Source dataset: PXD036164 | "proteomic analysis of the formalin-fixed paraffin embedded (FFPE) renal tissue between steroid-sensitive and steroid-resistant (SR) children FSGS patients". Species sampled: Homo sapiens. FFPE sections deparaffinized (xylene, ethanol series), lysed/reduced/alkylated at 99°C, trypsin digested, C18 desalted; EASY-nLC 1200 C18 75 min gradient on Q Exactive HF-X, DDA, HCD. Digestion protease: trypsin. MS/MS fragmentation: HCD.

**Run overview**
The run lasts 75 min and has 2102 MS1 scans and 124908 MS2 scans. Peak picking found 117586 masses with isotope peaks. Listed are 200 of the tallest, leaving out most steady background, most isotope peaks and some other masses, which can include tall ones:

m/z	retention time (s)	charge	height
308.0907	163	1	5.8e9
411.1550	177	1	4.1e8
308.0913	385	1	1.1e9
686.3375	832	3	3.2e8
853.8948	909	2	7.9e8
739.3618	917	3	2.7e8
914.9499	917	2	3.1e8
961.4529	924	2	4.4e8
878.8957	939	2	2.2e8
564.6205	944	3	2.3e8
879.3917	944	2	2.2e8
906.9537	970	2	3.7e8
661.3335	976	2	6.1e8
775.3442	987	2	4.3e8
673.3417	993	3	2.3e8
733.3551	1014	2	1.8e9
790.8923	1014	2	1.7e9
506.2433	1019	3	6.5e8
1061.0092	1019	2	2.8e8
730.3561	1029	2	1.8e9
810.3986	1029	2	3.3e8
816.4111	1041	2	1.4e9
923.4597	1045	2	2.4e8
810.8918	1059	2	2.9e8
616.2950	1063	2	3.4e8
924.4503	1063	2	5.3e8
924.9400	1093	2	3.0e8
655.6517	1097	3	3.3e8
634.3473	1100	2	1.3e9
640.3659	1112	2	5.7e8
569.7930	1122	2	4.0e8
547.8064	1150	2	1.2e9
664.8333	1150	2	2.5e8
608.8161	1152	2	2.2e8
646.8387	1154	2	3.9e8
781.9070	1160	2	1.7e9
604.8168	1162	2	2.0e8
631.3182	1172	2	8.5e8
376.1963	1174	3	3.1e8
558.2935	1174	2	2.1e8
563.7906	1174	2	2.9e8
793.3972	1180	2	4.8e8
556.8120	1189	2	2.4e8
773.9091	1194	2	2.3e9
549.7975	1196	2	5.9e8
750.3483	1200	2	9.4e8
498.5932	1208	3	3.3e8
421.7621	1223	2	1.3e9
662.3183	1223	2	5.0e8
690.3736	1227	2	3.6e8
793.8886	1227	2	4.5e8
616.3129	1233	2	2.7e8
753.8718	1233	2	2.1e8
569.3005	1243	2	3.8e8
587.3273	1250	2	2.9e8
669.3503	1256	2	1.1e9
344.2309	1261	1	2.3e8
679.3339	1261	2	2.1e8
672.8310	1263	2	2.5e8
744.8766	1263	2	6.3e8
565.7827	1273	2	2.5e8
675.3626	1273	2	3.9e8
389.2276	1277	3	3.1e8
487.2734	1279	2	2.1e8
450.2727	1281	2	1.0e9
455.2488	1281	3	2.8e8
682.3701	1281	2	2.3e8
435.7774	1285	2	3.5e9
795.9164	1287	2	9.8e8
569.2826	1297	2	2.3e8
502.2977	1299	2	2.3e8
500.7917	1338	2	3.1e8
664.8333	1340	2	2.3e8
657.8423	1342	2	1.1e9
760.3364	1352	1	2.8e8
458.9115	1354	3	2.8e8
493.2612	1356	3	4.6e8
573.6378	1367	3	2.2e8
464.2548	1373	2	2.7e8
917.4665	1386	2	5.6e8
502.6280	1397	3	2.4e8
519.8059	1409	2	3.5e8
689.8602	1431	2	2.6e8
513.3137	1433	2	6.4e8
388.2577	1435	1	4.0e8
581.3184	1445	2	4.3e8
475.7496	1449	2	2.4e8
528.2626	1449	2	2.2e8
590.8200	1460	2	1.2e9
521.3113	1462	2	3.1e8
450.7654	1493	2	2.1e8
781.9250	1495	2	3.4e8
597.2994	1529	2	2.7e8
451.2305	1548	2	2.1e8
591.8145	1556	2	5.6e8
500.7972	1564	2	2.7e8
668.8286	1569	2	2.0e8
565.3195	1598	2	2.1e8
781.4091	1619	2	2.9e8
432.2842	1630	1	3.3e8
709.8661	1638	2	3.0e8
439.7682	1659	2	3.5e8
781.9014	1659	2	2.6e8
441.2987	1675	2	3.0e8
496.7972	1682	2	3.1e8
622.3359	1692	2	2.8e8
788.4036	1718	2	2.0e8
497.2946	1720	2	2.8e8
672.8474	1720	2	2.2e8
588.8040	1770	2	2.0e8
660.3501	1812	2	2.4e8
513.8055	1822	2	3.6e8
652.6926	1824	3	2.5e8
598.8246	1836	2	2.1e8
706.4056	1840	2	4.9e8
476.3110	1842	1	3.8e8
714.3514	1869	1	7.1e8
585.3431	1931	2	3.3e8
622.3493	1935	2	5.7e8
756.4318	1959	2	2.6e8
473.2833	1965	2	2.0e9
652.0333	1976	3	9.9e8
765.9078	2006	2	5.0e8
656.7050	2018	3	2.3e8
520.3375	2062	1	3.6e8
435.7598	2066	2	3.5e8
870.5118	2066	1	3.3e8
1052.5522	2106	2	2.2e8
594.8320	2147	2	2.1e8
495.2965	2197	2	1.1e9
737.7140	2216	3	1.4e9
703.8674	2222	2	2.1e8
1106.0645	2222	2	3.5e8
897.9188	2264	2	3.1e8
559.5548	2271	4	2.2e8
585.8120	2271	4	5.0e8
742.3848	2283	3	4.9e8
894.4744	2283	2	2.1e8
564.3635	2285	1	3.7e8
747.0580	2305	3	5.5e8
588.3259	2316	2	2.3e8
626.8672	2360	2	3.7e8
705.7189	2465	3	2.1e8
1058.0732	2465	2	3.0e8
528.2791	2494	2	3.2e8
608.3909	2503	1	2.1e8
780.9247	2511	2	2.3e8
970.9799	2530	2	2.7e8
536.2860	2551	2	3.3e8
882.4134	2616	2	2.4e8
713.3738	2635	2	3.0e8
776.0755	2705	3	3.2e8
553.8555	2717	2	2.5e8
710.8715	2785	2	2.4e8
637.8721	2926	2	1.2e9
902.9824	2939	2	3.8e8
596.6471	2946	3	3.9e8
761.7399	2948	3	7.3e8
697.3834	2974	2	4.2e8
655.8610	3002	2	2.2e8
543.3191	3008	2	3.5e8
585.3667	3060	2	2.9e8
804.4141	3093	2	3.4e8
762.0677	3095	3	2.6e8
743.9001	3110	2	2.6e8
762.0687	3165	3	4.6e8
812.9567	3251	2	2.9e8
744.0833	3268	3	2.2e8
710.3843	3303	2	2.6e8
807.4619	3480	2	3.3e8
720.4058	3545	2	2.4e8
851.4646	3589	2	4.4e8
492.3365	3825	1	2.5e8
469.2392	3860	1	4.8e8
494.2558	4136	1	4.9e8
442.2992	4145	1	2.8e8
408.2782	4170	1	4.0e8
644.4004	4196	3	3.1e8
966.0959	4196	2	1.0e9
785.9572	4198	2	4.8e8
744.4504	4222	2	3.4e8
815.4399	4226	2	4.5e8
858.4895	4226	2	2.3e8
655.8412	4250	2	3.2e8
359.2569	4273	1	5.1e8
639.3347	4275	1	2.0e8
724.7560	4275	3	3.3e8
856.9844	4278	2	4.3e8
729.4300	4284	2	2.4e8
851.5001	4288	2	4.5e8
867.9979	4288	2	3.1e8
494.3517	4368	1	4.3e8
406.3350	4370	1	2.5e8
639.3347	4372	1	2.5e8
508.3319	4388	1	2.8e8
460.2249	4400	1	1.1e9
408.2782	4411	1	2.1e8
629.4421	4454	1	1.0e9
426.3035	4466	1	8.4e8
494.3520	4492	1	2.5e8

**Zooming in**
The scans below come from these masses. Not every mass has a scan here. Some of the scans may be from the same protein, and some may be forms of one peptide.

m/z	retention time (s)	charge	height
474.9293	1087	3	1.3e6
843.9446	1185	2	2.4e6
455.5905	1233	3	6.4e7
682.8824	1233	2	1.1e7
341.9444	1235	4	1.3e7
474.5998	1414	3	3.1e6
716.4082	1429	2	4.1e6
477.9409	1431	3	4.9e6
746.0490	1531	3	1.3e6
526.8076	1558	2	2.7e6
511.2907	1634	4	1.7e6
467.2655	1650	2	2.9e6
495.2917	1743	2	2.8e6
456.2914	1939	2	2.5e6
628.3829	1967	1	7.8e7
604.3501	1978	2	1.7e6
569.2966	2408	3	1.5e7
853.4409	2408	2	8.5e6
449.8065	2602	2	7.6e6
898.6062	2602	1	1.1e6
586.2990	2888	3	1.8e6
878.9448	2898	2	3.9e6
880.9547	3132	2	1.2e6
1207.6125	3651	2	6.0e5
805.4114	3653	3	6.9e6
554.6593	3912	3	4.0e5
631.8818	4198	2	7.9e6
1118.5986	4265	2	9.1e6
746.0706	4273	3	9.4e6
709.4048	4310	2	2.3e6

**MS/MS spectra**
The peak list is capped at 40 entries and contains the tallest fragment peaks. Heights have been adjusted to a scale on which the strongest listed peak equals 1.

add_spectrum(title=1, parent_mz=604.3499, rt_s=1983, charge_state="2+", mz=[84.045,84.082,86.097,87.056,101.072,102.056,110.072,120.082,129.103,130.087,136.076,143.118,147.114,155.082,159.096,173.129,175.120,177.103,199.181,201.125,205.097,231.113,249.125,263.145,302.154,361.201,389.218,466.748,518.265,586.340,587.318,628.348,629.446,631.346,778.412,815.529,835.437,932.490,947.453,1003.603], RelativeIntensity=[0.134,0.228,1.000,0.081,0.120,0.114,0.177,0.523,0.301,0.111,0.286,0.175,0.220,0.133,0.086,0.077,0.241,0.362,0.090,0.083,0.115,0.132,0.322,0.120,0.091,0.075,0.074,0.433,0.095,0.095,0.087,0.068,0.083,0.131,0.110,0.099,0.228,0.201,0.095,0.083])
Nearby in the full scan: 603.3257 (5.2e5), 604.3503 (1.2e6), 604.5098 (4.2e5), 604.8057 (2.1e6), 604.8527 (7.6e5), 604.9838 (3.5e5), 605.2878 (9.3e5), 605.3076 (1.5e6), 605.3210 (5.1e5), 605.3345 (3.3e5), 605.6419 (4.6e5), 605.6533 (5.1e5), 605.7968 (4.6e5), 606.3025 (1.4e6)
Fragment assignments: y1+ (147.114), y5+ (629.446), y6+ (815.529), y8+ (1003.603), b2+ (205.097), y1-H2O+ (129.103), y1-NH3+ (130.087), a2+ (177.103), imm(K-NH3) (84.082), imm(L/I) (86.097), imm(N) (87.056), imm(F) (120.082)
Peptide call: GFSTWLK[+14.0157]LNK - less likely
From: Moesin (MSN, P26038), if the peptide is right

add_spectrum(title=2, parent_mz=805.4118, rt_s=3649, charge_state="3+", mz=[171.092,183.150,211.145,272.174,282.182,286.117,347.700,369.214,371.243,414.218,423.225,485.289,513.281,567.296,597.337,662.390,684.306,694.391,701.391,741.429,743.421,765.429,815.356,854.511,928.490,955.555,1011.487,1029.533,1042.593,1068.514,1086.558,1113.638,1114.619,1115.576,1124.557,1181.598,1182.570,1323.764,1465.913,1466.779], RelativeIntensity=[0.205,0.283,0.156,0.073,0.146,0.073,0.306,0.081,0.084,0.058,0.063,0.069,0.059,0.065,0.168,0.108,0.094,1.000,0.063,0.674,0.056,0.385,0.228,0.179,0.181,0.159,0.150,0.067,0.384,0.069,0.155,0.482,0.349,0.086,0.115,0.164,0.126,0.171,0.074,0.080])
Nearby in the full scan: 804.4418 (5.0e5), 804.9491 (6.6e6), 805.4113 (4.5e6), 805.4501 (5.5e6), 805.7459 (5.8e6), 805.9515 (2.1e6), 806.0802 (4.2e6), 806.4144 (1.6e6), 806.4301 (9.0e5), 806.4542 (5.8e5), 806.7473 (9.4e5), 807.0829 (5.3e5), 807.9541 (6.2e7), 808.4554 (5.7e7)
Fragment assignments: y2+ (272.174), y3+ (371.243), y5+ (597.337), y6+ (694.391), y6++ (347.700), y7+ (765.429), y8+ (928.490), y9+ (1029.533), y10+ (1086.558), b6+ (684.306), b7+ (815.356), b9+ (1011.487), b10+ (1124.557), b11+ (1181.598), internal PPEV (423.225)
Peptide call: LNDGHFMPVLGFGTYAPPEVPR - almost certain
From: Aldo-keto reductase family 1 member C3 (AKR1C3, P42330) (or a close relative)

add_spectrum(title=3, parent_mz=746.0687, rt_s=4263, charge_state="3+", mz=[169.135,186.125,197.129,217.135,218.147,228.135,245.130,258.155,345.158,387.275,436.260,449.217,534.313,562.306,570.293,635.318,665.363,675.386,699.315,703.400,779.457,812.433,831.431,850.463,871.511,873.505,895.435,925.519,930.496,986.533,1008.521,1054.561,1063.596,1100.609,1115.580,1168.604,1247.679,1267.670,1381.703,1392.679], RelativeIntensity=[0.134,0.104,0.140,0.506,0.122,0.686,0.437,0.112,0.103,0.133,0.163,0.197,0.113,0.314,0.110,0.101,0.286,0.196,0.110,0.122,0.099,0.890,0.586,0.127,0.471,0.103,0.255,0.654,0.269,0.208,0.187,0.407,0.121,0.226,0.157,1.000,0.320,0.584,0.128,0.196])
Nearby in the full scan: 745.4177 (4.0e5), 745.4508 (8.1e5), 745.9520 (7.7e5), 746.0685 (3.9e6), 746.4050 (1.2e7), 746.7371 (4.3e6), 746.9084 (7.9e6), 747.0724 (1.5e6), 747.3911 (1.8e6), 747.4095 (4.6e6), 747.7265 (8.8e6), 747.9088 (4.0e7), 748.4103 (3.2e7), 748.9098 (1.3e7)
Fragment assignments: y2+ (218.147), y5+ (562.306), y6+ (675.386), y8+ (871.511), y8++ (436.260), y9+ (986.533), y10+ (1115.580), b6+ (699.315), b8+ (895.435), b9+ (1008.521), internal LC[+57.0215]A (345.158)
Peptide call: WVDPNSPVLLEDPVLC[+57.0215]ALAK - highly likely
From: Aldo-keto reductase family 1 member C3 (AKR1C3, P42330) (or a close relative)

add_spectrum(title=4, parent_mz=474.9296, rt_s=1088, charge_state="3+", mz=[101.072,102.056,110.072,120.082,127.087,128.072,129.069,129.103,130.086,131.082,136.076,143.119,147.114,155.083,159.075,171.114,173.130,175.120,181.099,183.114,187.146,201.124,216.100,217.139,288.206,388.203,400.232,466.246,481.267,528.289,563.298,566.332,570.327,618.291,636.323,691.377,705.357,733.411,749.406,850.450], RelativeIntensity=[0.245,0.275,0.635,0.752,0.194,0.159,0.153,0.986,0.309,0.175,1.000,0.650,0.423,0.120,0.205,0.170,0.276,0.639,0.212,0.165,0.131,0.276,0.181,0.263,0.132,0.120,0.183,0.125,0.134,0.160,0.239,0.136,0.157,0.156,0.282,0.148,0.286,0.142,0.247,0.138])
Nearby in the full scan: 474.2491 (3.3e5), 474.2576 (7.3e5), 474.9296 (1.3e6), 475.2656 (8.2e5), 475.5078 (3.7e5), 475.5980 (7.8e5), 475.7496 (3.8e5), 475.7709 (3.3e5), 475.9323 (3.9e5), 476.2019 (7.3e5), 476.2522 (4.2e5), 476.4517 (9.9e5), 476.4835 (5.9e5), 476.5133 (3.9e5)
Fragment assignments: nothing assigned
Peptide call: unidentified

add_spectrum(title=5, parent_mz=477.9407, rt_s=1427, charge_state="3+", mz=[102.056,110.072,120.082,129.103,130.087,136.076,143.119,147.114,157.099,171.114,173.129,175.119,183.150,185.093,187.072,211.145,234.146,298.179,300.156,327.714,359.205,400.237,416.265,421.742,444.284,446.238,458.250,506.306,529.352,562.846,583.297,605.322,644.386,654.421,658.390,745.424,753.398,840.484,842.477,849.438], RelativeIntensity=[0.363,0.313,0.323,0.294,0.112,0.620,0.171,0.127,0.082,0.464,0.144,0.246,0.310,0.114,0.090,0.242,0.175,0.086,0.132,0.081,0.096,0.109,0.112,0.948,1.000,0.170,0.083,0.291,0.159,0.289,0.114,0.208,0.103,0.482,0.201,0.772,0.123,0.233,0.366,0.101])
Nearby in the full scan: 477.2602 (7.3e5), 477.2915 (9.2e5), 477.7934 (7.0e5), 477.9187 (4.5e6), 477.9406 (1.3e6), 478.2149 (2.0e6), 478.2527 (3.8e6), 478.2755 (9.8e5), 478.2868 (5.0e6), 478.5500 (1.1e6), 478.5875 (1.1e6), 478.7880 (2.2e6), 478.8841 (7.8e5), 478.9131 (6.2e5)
Fragment assignments: y1+ (175.119), y3+ (400.237), y9++ (506.306), y10++ (562.846), y11++ (644.386), imm(Y) (136.076)
Peptide call: SGYLAGDK[+14.0157]LLPQR - less likely; or SGYLAGD[+14.0157]KLLPQR - less likely
The doubt is over which residue is modified.
From: Moesin (MSN, P26038), if the peptide is right

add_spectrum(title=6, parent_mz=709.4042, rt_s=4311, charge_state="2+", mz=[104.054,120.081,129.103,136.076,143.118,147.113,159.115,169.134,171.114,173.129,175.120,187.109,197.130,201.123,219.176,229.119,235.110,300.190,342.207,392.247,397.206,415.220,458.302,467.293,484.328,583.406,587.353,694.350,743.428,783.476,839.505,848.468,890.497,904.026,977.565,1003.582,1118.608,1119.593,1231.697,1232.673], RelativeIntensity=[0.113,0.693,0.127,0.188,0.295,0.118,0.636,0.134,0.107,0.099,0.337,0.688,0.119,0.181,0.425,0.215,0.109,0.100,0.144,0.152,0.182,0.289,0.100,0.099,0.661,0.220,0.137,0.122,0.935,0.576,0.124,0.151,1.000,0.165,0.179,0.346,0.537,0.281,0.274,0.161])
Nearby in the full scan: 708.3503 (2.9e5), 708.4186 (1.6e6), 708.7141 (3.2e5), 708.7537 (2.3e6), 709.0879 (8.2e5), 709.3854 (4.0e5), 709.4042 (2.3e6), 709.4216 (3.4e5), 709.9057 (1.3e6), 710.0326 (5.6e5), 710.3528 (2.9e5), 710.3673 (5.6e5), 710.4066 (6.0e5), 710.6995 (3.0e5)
Fragment assignments: y1+ (175.120), y4+ (484.328), y6+ (743.428), y7+ (890.497), y8+ (1003.582), y9+ (1118.608), y10+ (1231.697), b2+ (187.109), b3+ (300.190), b4+ (415.220), b4-H2O+ (397.206), a2+ (159.115), internal VP-CO (169.134), internal VP (197.130), internal LD-CO (201.123), internal LD (229.119), internal LDL (342.207), imm(F) (120.081)
Peptide call: SVLDLFC[+57.0215]VPVLR - almost certain
From: Solute carrier family 22 member 11 (SLC22A11, Q9NSA0)

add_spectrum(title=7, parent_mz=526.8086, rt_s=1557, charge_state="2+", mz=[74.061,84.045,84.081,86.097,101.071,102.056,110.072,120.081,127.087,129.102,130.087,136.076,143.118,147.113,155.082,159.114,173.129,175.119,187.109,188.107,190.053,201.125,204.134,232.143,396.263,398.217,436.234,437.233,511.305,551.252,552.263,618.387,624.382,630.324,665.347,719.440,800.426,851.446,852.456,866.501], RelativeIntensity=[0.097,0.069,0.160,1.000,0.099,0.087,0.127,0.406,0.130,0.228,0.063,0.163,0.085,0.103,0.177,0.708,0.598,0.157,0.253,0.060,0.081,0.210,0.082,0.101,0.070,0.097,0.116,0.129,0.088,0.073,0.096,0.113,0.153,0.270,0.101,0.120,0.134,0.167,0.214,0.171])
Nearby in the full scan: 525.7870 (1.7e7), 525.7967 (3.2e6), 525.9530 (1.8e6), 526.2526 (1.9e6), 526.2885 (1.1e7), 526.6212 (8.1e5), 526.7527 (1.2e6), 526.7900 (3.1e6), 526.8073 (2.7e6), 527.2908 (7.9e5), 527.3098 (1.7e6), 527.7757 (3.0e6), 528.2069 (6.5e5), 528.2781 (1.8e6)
Fragment assignments: y1+ (147.113), y6+ (618.387), y7+ (719.440), y8+ (866.501), b2+ (187.109), y1-H2O+ (129.102), y1-NH3+ (130.087), y2-NH3+ (201.125), a2+ (159.114), imm(T) (74.061), imm(K-NH3) (84.081), imm(L/I) (86.097), imm(F) (120.081)
Peptide call: SVFTSTIVAK - highly likely
From: Solute carrier family 22 member 11 (SLC22A11, Q9NSA0)

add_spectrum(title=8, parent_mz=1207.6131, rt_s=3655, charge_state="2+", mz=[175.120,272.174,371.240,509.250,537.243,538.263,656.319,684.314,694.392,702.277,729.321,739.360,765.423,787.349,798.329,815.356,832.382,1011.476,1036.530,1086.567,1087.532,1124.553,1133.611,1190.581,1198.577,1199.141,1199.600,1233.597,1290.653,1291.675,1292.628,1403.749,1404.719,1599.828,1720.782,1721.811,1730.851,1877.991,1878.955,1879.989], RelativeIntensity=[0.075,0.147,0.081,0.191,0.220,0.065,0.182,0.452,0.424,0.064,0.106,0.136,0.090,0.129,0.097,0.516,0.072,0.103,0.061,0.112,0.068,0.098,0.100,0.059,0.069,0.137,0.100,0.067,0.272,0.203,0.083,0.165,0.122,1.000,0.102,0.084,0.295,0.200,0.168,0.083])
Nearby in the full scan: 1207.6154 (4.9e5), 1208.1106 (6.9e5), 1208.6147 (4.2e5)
The same neutral mass as scan 2, at another charge and at about the same time. The peaks in common include that scan's b7+, b9+, b10+, y2+, y3+, y6+, y7+ and y10+.
Fragment assignments: y1+ (175.120), y2+ (272.174), y3+ (371.240), y6+ (694.392), y7+ (765.423), y10+ (1086.567), y12+ (1290.653), y13+ (1403.749), y15+ (1599.828), y17+ (1877.991), y19++ (1036.530), b5+ (537.243), b6+ (684.314), b7+ (815.356), b9+ (1011.476), b10+ (1124.553), b16+ (1720.782), b7-NH3+ (798.329), b12-NH3++ (656.319), a5+ (509.250), parent-H2O++ (1198.577)
Peptide call: LNDGHFMPVLGFGTYAPPEVPR - almost certain
From: Aldo-keto reductase family 1 member C3 (AKR1C3, P42330) (or a close relative)

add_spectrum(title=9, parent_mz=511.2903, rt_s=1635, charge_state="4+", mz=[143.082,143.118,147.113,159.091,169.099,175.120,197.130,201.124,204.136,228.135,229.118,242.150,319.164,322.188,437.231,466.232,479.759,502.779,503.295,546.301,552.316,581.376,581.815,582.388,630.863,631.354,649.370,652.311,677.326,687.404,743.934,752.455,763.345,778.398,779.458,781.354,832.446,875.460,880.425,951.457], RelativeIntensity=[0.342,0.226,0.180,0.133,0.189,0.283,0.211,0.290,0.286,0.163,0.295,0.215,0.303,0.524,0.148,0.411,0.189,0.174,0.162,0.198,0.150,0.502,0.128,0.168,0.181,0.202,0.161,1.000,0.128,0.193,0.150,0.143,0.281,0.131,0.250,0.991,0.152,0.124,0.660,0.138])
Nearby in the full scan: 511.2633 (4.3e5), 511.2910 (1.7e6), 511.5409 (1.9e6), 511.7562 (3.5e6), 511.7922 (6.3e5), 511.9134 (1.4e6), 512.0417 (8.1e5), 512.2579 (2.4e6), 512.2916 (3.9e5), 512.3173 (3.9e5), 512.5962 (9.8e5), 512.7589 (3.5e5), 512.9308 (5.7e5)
Fragment assignments: y1+ (175.120), y5+ (581.376), y11++ (630.863), y12++ (687.404), y13++ (743.934), y14++ (779.458), y15+++ (552.316), b2+ (228.135), b6-NH3+ (652.311)
Peptide call: VQC[+57.0215]PALIVHGEK[+14.0157]DPLVPR - less likely; or VQC[+57.0215]PALIVHGE[+14.0157]KDPLVPR - less likely; or VQC[+57.0215]PALIVHGEKD[+14.0157]PLVPR - less likely
The doubt is over which residue is modified.
From: Serine hydrolase BPHL (BPHL, Q86WA6), if the peptide is right

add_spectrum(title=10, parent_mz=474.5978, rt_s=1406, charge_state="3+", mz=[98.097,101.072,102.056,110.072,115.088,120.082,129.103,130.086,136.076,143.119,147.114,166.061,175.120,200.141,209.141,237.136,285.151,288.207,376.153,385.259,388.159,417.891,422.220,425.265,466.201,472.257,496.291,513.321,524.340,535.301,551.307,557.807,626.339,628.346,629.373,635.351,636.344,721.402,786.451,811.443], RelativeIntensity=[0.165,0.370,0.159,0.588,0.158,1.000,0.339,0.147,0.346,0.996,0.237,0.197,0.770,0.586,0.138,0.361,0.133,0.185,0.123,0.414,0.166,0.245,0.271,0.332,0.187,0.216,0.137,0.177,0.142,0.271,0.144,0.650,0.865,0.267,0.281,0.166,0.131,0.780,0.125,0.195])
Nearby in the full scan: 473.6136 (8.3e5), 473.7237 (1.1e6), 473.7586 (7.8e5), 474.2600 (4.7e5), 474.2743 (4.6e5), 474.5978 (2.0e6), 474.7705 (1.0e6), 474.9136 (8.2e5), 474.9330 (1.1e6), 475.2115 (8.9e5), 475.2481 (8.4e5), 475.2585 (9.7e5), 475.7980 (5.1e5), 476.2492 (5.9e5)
Fragment assignments: y1+ (175.120), y4+ (472.257), y7+ (811.443), y9++ (557.807), y10++ (626.339), b9-NH3++ (551.307), a1+ (143.119), internal RPEL (496.291), imm(E) (102.056), imm(H) (110.072), imm(F) (120.082)
Peptide call: [+57.0215]-IHFRPELPAER - about even; or IH[+57.0215]FRPELPAER - less likely
The doubt is over which residue is modified.
From: Amine oxidase [flavin-containing] A (MAOA, P21397), if the peptide is right

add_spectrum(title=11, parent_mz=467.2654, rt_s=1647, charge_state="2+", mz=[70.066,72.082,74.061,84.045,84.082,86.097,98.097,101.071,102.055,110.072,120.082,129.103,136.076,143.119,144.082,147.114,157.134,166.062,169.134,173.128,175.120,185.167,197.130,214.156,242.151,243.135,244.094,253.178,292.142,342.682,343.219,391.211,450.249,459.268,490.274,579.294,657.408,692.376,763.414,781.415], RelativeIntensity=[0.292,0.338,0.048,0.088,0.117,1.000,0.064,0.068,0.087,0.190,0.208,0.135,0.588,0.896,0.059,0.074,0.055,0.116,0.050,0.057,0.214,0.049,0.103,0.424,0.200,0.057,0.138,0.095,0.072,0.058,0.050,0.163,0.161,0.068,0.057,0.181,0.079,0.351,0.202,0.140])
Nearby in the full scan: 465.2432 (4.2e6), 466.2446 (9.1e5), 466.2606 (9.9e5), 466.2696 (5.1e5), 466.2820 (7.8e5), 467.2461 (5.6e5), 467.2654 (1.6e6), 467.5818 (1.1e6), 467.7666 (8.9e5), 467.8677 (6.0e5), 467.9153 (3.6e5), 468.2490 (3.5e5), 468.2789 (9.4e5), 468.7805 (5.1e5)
Fragment assignments: y1+ (175.120), y4+ (450.249), y5+ (579.294), y6+ (692.376), y7+ (763.414), b2+ (242.151), a1+ (143.119), a2+ (214.156), internal IE (243.135), imm(E-H2O) (84.045), imm(L/I) (86.097), imm(E) (102.055), imm(F) (120.082)
Peptide call: [+57.0215]-LAIEAGFR - highly likely
From: Aldo-keto reductase family 1 member C3 (AKR1C3, P42330) (or a close relative)

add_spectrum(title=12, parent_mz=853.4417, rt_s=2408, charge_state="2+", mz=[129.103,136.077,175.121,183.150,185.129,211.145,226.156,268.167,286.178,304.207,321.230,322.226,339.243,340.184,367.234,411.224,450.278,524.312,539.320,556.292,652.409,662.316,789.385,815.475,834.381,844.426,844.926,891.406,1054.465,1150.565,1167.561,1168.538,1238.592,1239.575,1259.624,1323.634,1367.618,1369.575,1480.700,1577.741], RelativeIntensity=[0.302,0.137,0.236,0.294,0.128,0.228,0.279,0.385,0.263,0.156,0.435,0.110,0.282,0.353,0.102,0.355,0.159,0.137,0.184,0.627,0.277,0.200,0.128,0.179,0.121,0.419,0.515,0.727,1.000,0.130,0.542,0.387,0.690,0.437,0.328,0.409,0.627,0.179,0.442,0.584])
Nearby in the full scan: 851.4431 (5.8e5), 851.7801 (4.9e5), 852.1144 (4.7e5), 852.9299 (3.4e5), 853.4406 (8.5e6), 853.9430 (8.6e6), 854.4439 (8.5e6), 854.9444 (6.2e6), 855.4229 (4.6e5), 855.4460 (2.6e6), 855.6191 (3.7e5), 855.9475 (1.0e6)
Fragment assignments: y1+ (175.121), y4+ (556.292), y6+ (834.381), y7+ (891.406), y8+ (1054.465), y9+ (1167.561), y10+ (1238.592), y11+ (1367.618), y12+ (1480.700), y13+ (1577.741), y13++ (789.385), b2+ (226.156), b3+ (339.243), b5+ (539.320), b6+ (652.409), b7+ (815.475), b10+ (1150.565), b3-H2O+ (321.230), b4-H2O+ (450.278), parent-H2O++ (844.426), parent-NH3++ (844.926), internal PL-CO (183.150), internal AL (185.129), internal PL (211.145), internal PLEA (411.224), internal PLEAL (524.312), imm(Y) (136.077)
Peptide call: KPLEALYGYDYFAR - almost certain
From: Serine hydrolase BPHL (BPHL, Q86WA6)

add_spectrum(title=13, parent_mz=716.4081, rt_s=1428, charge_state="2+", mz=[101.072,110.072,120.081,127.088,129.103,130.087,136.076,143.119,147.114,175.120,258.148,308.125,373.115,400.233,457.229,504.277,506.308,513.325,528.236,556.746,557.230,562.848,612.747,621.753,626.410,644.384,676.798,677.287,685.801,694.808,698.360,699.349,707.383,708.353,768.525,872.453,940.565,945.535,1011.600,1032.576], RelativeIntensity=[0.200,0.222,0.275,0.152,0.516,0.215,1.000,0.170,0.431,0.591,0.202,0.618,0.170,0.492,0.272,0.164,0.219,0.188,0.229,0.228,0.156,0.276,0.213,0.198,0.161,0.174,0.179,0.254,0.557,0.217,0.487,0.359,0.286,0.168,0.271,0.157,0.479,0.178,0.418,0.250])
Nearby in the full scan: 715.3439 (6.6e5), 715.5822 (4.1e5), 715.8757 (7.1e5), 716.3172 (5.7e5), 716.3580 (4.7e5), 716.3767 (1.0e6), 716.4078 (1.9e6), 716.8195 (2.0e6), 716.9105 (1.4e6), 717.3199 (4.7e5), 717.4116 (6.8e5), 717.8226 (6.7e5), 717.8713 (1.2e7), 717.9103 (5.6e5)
Fragment assignments: nothing assigned
Peptide call: unknown

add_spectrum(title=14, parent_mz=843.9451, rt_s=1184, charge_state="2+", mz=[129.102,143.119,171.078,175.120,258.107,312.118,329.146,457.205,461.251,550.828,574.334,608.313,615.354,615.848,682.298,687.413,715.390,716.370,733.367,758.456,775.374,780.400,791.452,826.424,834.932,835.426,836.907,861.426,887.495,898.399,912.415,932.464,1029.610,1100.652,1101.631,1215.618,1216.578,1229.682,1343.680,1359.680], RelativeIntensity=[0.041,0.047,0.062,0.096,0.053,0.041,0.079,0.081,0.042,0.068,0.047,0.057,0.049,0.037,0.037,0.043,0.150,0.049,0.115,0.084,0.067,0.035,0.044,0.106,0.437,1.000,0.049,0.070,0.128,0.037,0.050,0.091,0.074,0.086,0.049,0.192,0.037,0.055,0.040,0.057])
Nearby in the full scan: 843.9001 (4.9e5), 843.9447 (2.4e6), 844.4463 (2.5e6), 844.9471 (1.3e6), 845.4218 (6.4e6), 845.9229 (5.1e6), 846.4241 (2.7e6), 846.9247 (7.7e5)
Fragment assignments: y1+ (175.120), y4+ (461.251), y5+ (574.334), y6+ (687.413), y7+ (758.456), y8+ (887.495), y9+ (1029.610), y10+ (1100.652), y10++ (550.828), y11+ (1229.682), y11++ (615.354), y13++ (715.390), b2+ (258.107), b3+ (329.146), b3-NH3+ (312.118), b8-NH3+ (912.415), parent-H2O++ (834.932), parent-NH3++ (835.426)
Peptide call: QEAEEAK[+14.0157]EALLQASR - highly likely
From: Moesin (MSN, P26038)

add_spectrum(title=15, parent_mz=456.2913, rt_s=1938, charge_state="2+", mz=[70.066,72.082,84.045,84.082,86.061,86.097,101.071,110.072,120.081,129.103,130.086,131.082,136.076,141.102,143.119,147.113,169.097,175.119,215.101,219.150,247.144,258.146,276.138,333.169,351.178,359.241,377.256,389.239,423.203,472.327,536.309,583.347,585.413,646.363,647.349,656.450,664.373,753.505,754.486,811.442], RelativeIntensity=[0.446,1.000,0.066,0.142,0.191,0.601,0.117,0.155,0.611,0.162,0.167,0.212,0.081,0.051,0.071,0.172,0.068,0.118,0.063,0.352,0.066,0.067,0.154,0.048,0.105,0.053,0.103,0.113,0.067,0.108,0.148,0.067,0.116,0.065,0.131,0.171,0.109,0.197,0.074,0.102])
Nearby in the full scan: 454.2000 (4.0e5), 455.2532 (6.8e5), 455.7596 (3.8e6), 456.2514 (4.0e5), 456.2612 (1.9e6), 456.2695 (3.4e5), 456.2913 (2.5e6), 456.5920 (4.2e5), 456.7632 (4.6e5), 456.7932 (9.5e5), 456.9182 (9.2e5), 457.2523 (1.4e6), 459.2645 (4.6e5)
Fragment assignments: y1+ (175.119), y3+ (359.241), y4+ (472.327), y5+ (585.413), y6+ (656.450), y7+ (753.505), y7++ (377.256), a1+ (131.082), imm(P) (70.066), imm(L/I) (86.097)
Peptide call: [+57.0215]-TPALIALR - highly likely
From: Aldo-keto reductase family 1 member C3 (AKR1C3, P42330) (or a close relative)

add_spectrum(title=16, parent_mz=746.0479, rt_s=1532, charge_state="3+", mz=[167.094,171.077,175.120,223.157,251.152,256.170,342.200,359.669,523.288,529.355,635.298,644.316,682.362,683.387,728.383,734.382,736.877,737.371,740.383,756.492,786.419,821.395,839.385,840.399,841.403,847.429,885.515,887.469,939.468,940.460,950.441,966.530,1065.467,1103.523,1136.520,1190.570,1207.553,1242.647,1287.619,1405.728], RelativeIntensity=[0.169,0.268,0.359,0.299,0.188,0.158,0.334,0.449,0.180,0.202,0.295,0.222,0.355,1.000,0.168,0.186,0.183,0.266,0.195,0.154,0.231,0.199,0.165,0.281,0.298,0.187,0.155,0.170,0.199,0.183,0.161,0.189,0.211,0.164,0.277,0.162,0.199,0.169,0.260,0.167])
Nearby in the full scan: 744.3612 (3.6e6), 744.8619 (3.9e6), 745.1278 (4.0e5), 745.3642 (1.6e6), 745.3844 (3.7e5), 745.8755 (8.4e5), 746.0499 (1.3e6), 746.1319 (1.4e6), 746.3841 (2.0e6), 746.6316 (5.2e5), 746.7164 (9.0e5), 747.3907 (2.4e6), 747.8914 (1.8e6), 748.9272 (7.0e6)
Fragment assignments: y1+ (175.120), y5+ (529.355), y7+ (756.492), y8+ (885.515), y11+ (1242.647), y12+ (1405.728), b2+ (251.152), b6++ (359.669), a2+ (223.157), parent-NH3+++ (740.383)
Peptide call: HIDSAH[+57.0215]LYNNEEQVGLAIR - less likely
From: Aldo-keto reductase family 1 member C3 (AKR1C3, P42330) (or a close relative), if the peptide is right

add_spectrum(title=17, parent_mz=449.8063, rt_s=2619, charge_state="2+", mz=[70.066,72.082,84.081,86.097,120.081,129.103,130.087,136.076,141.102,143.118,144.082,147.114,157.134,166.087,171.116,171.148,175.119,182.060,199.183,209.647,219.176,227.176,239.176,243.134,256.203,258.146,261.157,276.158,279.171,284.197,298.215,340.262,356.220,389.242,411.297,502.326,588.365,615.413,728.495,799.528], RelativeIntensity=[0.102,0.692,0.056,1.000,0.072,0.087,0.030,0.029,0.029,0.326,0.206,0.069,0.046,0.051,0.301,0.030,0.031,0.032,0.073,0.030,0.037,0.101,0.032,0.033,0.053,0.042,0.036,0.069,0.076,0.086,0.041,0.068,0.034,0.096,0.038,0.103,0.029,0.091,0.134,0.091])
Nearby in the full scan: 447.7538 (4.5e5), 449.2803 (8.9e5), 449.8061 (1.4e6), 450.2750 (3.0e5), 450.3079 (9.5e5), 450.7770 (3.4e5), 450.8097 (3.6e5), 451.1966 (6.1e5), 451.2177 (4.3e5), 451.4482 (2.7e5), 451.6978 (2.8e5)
Fragment assignments: y1+ (147.114), y2+ (276.158), y3+ (389.242), y4+ (502.326), y5+ (615.413), y6+ (728.495), y7+ (799.528), b2+ (171.116), b3+ (284.197), y1-H2O+ (129.103), y1-NH3+ (130.087), y2-H2O+ (258.146), a2+ (143.118), a3+ (256.203), internal LL-CO (199.183), internal LL (227.176), internal LE (243.134), internal ALL (298.215), internal LLL (340.262), internal LLE (356.220), internal ALLL (411.297), imm(V) (72.082), imm(K-NH3) (84.081), imm(L/I) (86.097)
Peptide call: VALLLLEK - almost certain
From: Ankyrin-2 (ANK2, Q01484) (or a close relative)

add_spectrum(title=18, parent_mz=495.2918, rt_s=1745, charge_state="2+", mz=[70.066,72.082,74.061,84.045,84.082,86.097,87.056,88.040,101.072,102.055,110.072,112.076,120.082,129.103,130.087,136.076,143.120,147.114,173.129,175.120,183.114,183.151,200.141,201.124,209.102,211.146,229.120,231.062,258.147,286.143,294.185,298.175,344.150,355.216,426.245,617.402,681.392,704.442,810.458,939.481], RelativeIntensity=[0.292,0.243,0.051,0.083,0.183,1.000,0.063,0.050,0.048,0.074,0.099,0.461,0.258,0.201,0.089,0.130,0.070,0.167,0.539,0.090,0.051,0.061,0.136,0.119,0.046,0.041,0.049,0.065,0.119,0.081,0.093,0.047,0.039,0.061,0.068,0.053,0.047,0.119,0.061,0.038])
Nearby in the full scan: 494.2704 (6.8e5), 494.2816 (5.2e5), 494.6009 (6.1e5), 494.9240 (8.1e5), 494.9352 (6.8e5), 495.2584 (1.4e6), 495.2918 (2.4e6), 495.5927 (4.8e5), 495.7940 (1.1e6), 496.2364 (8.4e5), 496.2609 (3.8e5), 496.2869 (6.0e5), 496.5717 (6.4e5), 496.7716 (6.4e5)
Fragment assignments: y1+ (147.114), y2+ (294.185), y5+ (617.402), y6+ (704.442), b2+ (286.143), y1-NH3+ (130.087), a1+ (129.103), a2+ (258.147), internal PL-CO (183.151), internal PL (211.146), imm(P) (70.066), imm(E-H2O) (84.045), imm(K-NH3) (84.082), imm(L/I) (86.097), imm(E) (102.055), imm(F) (120.082)
Peptide call: K[+27.9949]ESPLLFK - about even
From: Moesin (MSN, P26038), if the peptide is right

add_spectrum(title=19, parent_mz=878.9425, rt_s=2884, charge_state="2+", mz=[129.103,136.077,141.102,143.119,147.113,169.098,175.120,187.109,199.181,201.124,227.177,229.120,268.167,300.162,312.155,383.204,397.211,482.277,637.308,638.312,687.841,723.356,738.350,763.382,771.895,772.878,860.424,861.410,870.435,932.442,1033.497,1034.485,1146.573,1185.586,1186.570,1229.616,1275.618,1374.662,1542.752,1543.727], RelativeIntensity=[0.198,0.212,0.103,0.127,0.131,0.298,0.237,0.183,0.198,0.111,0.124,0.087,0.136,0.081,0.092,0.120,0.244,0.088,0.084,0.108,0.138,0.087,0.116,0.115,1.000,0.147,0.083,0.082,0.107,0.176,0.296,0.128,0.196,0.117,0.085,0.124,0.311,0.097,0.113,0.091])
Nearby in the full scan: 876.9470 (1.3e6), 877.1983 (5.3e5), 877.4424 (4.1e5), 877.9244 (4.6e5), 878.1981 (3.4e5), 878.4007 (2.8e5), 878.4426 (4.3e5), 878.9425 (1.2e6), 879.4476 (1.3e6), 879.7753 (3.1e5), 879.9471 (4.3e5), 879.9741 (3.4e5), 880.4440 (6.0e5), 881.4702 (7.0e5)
Fragment assignments: y1+ (175.120), y4+ (637.308), y5+ (738.350), y6+ (932.442), y7+ (1033.497), y8+ (1146.573), y9+ (1275.618), y9++ (638.312), y10+ (1374.662), y10++ (687.841), y11++ (723.356), y12+ (1542.752), y12++ (771.895), b3+ (312.155), y12-NH3++ (763.382), a2+ (187.109), parent-NH3++ (870.435), internal PA-CO (141.102), internal PA (169.098), internal VE-CO (201.124), internal VE (229.120), internal VPA (268.167), internal PAVE (397.211)
Peptide call: DVPAVEITH[+57.0215]TFWER - highly likely
From: Amine oxidase [flavin-containing] A (MAOA, P21397)

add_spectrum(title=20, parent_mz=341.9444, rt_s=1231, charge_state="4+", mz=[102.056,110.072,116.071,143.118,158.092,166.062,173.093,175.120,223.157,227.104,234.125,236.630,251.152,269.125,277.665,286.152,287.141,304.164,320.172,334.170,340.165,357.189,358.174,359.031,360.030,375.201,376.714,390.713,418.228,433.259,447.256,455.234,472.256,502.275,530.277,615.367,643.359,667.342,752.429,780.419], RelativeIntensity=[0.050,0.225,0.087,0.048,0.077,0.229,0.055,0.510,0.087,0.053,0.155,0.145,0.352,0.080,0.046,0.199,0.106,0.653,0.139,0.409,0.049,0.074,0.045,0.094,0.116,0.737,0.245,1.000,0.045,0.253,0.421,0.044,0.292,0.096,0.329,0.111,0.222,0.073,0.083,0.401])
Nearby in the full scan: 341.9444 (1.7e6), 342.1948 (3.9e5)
Fragment assignments: y1+ (175.120), y2+ (304.164), y3+ (375.201), y4+ (472.256), y4++ (236.630), b2+ (251.152), b4++ (277.665), b6+ (780.419), b6++ (390.713), b7++ (447.256), y1-NH3+ (158.092), y2-H2O+ (286.152), y3-H2O+ (357.189), y3-NH3+ (358.174), a2+ (223.157), a6+ (752.429), internal PE (227.104), internal FRPE (530.277), imm(E) (102.056), imm(H) (110.072)
Peptide call: IHFRPELPAER - almost certain
From: Amine oxidase [flavin-containing] A (MAOA, P21397)

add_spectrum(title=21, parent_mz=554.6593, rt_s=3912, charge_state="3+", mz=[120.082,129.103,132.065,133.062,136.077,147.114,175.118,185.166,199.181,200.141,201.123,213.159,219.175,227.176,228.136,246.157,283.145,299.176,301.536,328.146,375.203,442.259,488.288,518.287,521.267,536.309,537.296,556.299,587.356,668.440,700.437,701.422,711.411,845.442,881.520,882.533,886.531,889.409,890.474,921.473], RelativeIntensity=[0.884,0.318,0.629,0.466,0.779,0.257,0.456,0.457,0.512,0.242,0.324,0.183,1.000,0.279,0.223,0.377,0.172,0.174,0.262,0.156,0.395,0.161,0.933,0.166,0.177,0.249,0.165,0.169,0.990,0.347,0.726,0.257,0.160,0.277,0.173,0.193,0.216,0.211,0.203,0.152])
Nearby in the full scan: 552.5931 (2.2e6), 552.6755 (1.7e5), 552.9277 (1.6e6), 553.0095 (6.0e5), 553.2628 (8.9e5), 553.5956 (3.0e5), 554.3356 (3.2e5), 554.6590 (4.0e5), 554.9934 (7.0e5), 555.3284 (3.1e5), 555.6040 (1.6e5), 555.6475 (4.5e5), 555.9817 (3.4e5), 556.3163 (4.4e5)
Fragment assignments: y1+ (175.118), y2+ (246.157), y3+ (375.203), y4+ (488.288), y5+ (587.356), y6+ (700.437), y8+ (886.531), b2+ (227.176), b8-H2O+ (845.442), a2+ (199.181), internal VL-CO (185.166), internal VL (213.159), imm(Y) (136.077)
Peptide call: LLTEYGVSVLVLEAR - almost certain
From: Amine oxidase [flavin-containing] A (MAOA, P21397)

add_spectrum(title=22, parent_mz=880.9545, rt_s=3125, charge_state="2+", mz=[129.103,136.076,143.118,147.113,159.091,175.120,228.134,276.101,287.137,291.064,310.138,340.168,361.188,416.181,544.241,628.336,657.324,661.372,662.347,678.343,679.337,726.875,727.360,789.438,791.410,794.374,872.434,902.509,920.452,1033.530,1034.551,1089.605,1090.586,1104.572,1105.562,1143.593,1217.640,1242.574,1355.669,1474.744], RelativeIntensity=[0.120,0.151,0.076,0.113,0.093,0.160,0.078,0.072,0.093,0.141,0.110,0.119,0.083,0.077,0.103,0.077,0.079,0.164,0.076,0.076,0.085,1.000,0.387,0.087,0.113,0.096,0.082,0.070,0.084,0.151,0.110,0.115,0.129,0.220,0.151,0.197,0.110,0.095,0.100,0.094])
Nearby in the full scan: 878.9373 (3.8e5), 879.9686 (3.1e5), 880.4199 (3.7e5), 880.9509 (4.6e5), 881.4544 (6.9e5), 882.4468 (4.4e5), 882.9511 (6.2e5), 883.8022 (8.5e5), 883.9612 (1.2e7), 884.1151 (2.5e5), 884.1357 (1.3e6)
Fragment assignments: y1+ (175.120), y7+ (791.410), y8+ (920.452), y9+ (1033.530), y10+ (1104.572), y11+ (1217.640), y13+ (1474.744), b2+ (287.137), b3+ (416.181), b4+ (544.241), b5+ (657.324), parent-NH3++ (872.434)
Peptide call: [+57.0215]-TQEQLALEMAELTAR - more likely than not
From: Moesin (MSN, P26038), if the peptide is right

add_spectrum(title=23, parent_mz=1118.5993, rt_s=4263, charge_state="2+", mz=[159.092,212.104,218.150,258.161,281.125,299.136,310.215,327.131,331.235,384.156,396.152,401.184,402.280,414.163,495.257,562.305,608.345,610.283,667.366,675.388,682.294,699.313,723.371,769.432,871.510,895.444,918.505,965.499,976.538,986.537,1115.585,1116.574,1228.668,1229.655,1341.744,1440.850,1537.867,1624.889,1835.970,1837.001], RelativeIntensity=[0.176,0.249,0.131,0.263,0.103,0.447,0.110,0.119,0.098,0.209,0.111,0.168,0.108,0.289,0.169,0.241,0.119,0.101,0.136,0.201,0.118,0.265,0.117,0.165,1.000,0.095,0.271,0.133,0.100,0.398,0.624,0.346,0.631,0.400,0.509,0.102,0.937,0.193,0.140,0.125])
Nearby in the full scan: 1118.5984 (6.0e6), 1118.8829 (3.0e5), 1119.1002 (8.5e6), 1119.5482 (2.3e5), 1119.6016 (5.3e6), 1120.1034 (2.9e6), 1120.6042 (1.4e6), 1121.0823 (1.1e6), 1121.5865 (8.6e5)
The same neutral mass as scan 3, in a different charge state and at about the same time. Shared peaks include scan 3's b6+, b8+, y2+, y5+, y6+, y8+, y9+ and y10+.
Fragment assignments: y2+ (218.150), y3+ (331.235), y5+ (562.305), y6+ (675.388), y8+ (871.510), y9+ (986.537), y10+ (1115.585), y11+ (1228.668), y12+ (1341.744), y14+ (1537.867), y14++ (769.432), y15+ (1624.889), y17+ (1835.970), y17++ (918.505), b3+ (401.184), b6+ (699.313), b8+ (895.444), b6-NH3+ (682.294), a2+ (258.161), internal PN (212.104), internal PNS-H2O (281.125), internal PNS (299.136), internal PVL (310.215), internal DPN (327.131), internal DPNS (414.163), internal PNSPV (495.257), internal PNSPVL (608.345), internal PVLLED (667.366), imm(W) (159.092)
Peptide call: WVDPNSPVLLEDPVLC[+57.0215]ALAK - almost certain
From: Aldo-keto reductase family 1 member C3 (AKR1C3, P42330) (or a close relative)

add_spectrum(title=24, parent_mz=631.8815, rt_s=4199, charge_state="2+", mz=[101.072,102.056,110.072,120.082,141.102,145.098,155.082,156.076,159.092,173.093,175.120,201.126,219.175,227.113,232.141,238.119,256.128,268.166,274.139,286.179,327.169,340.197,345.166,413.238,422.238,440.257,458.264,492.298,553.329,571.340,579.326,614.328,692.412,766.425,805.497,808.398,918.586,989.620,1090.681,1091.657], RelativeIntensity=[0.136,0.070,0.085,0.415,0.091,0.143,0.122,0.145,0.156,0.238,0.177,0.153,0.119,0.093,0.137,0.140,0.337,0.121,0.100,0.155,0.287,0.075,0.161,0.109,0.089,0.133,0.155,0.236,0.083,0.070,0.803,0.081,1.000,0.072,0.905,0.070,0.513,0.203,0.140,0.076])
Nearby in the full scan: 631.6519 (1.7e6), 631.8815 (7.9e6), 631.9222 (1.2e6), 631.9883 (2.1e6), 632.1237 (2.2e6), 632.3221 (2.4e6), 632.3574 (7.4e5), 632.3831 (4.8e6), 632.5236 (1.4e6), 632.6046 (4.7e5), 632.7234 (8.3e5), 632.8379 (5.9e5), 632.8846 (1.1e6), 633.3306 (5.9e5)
Fragment assignments: y1+ (175.120), y2+ (232.141), y4+ (492.298), y5+ (579.326), y6+ (692.412), y7+ (805.497), y8+ (918.586), y9+ (989.620), y10+ (1090.681), b2+ (173.093), b3+ (274.139), b5+ (458.264), b6+ (571.340), b2-H2O+ (155.082), b3-H2O+ (256.128), b4-H2O+ (327.169), b5-H2O+ (440.257), b6-H2O+ (553.329), a2+ (145.098), internal LS (201.126), internal TAL-H2O (268.166), internal TAL (286.179), imm(F) (120.082)
Peptide call: ATTALLLSFLGR - almost certain
From: Solute carrier family 22 member 11 (SLC22A11, Q9NSA0)

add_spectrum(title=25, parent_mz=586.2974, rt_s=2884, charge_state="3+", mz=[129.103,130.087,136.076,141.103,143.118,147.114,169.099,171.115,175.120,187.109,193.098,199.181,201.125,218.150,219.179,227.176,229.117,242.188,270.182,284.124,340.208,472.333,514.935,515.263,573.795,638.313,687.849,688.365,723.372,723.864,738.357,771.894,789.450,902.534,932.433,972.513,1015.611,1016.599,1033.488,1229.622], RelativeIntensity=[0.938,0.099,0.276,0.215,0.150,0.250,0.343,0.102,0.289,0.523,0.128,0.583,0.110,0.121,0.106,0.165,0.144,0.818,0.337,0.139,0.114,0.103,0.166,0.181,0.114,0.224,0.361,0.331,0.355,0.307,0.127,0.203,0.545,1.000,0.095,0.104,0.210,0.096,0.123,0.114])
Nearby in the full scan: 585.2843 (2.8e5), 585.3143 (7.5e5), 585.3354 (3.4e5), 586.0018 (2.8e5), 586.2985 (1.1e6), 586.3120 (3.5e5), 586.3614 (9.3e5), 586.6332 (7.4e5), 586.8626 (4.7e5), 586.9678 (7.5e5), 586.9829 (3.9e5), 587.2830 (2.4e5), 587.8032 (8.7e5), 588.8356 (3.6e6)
Same neutral mass as scan 19, at another charge and at about the same time. The peaks in common include that scan's y1+, y5+, y6+, y7+, y9++, y10++, y11++ and y12++.
Fragment assignments: y1+ (175.120), y5+ (738.357), y6+ (932.433), y7+ (1033.488), y8++ (573.795), y9++ (638.313), y10++ (687.849), y11++ (723.372), y12++ (771.894), y12+++ (514.935), a2+ (187.109)
Peptide call: DVPAVEITH[+57.0215]TFWER - highly likely
From: Amine oxidase [flavin-containing] A (MAOA, P21397)

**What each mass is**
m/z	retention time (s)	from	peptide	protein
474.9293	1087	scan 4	unlabelled	-
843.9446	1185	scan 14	QEAEEAK[+14.0157]EALLQASR	MSN
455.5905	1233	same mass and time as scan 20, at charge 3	IHFRPELPAER	MAOA
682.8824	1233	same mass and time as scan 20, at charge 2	IHFRPELPAER	MAOA
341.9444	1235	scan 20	IHFRPELPAER	MAOA
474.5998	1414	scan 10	[+57.0215]-IHFRPELPAER (uncertain)	MAOA, if the peptide is right
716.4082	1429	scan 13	unlabelled	-
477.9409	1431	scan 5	SGYLAGDK[+14.0157]LLPQR (only a guess)	MSN, if the peptide is right
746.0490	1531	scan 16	HIDSAH[+57.0215]LYNNEEQVGLAIR (only a guess)	AKR1C3 (or a close relative), if the peptide is right
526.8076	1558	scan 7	SVFTSTIVAK	SLC22A11
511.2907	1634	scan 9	VQC[+57.0215]PALIVHGEK[+14.0157]DPLVPR (only a guess)	BPHL, if the peptide is right
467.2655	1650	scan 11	[+57.0215]-LAIEAGFR	AKR1C3 (or a close relative)
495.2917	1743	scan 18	K[+27.9949]ESPLLFK (only a guess)	MSN, if the peptide is right
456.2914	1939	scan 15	[+57.0215]-TPALIALR	AKR1C3 (or a close relative)
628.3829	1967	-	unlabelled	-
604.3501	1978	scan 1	GFSTWLK[+14.0157]LNK (only a guess)	MSN, if the peptide is right
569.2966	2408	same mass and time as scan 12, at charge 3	KPLEALYGYDYFAR	BPHL
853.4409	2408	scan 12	KPLEALYGYDYFAR	BPHL
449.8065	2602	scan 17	VALLLLEK	ANK2 (or a close relative)
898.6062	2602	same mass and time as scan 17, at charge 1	VALLLLEK	ANK2 (or a close relative)
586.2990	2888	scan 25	DVPAVEITH[+57.0215]TFWER	MAOA
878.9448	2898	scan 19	DVPAVEITH[+57.0215]TFWER	MAOA
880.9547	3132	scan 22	[+57.0215]-TQEQLALEMAELTAR (uncertain)	MSN, if the peptide is right
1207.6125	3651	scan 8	LNDGHFMPVLGFGTYAPPEVPR	AKR1C3 (or a close relative)
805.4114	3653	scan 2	LNDGHFMPVLGFGTYAPPEVPR	AKR1C3 (or a close relative)
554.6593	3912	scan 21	LLTEYGVSVLVLEAR	MAOA
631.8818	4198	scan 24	ATTALLLSFLGR	SLC22A11
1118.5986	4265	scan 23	WVDPNSPVLLEDPVLC[+57.0215]ALAK	AKR1C3 (or a close relative)
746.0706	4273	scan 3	WVDPNSPVLLEDPVLC[+57.0215]ALAK	AKR1C3 (or a close relative)
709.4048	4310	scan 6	SVLDLFC[+57.0215]VPVLR	SLC22A11

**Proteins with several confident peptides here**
- Scans 2, 3, 8, 11, 15 and 23: 4 peptides of Aldo-keto reductase family 1 member C3 (AKR1C3, P42330). These scans cover residues 10-31, 40-47, 227-246 and 251-258 of its 323 residues. Each could also come from a close relative. Scan 16 may belong here too.
- Scans 6, 7 and 24: 3 peptides of Solute carrier family 22 member 11 (SLC22A11, Q9NSA0). These scans cover residues 122-131, 332-343 and 390-401 of its 550 residues.
- Scans 19, 20, 21 and 25: 3 peptides of Amine oxidase [flavin-containing] A (MAOA, P21397). These scans cover residues 31-45, 281-291 and 480-493 of its 527 residues. Scan 10 may belong here too.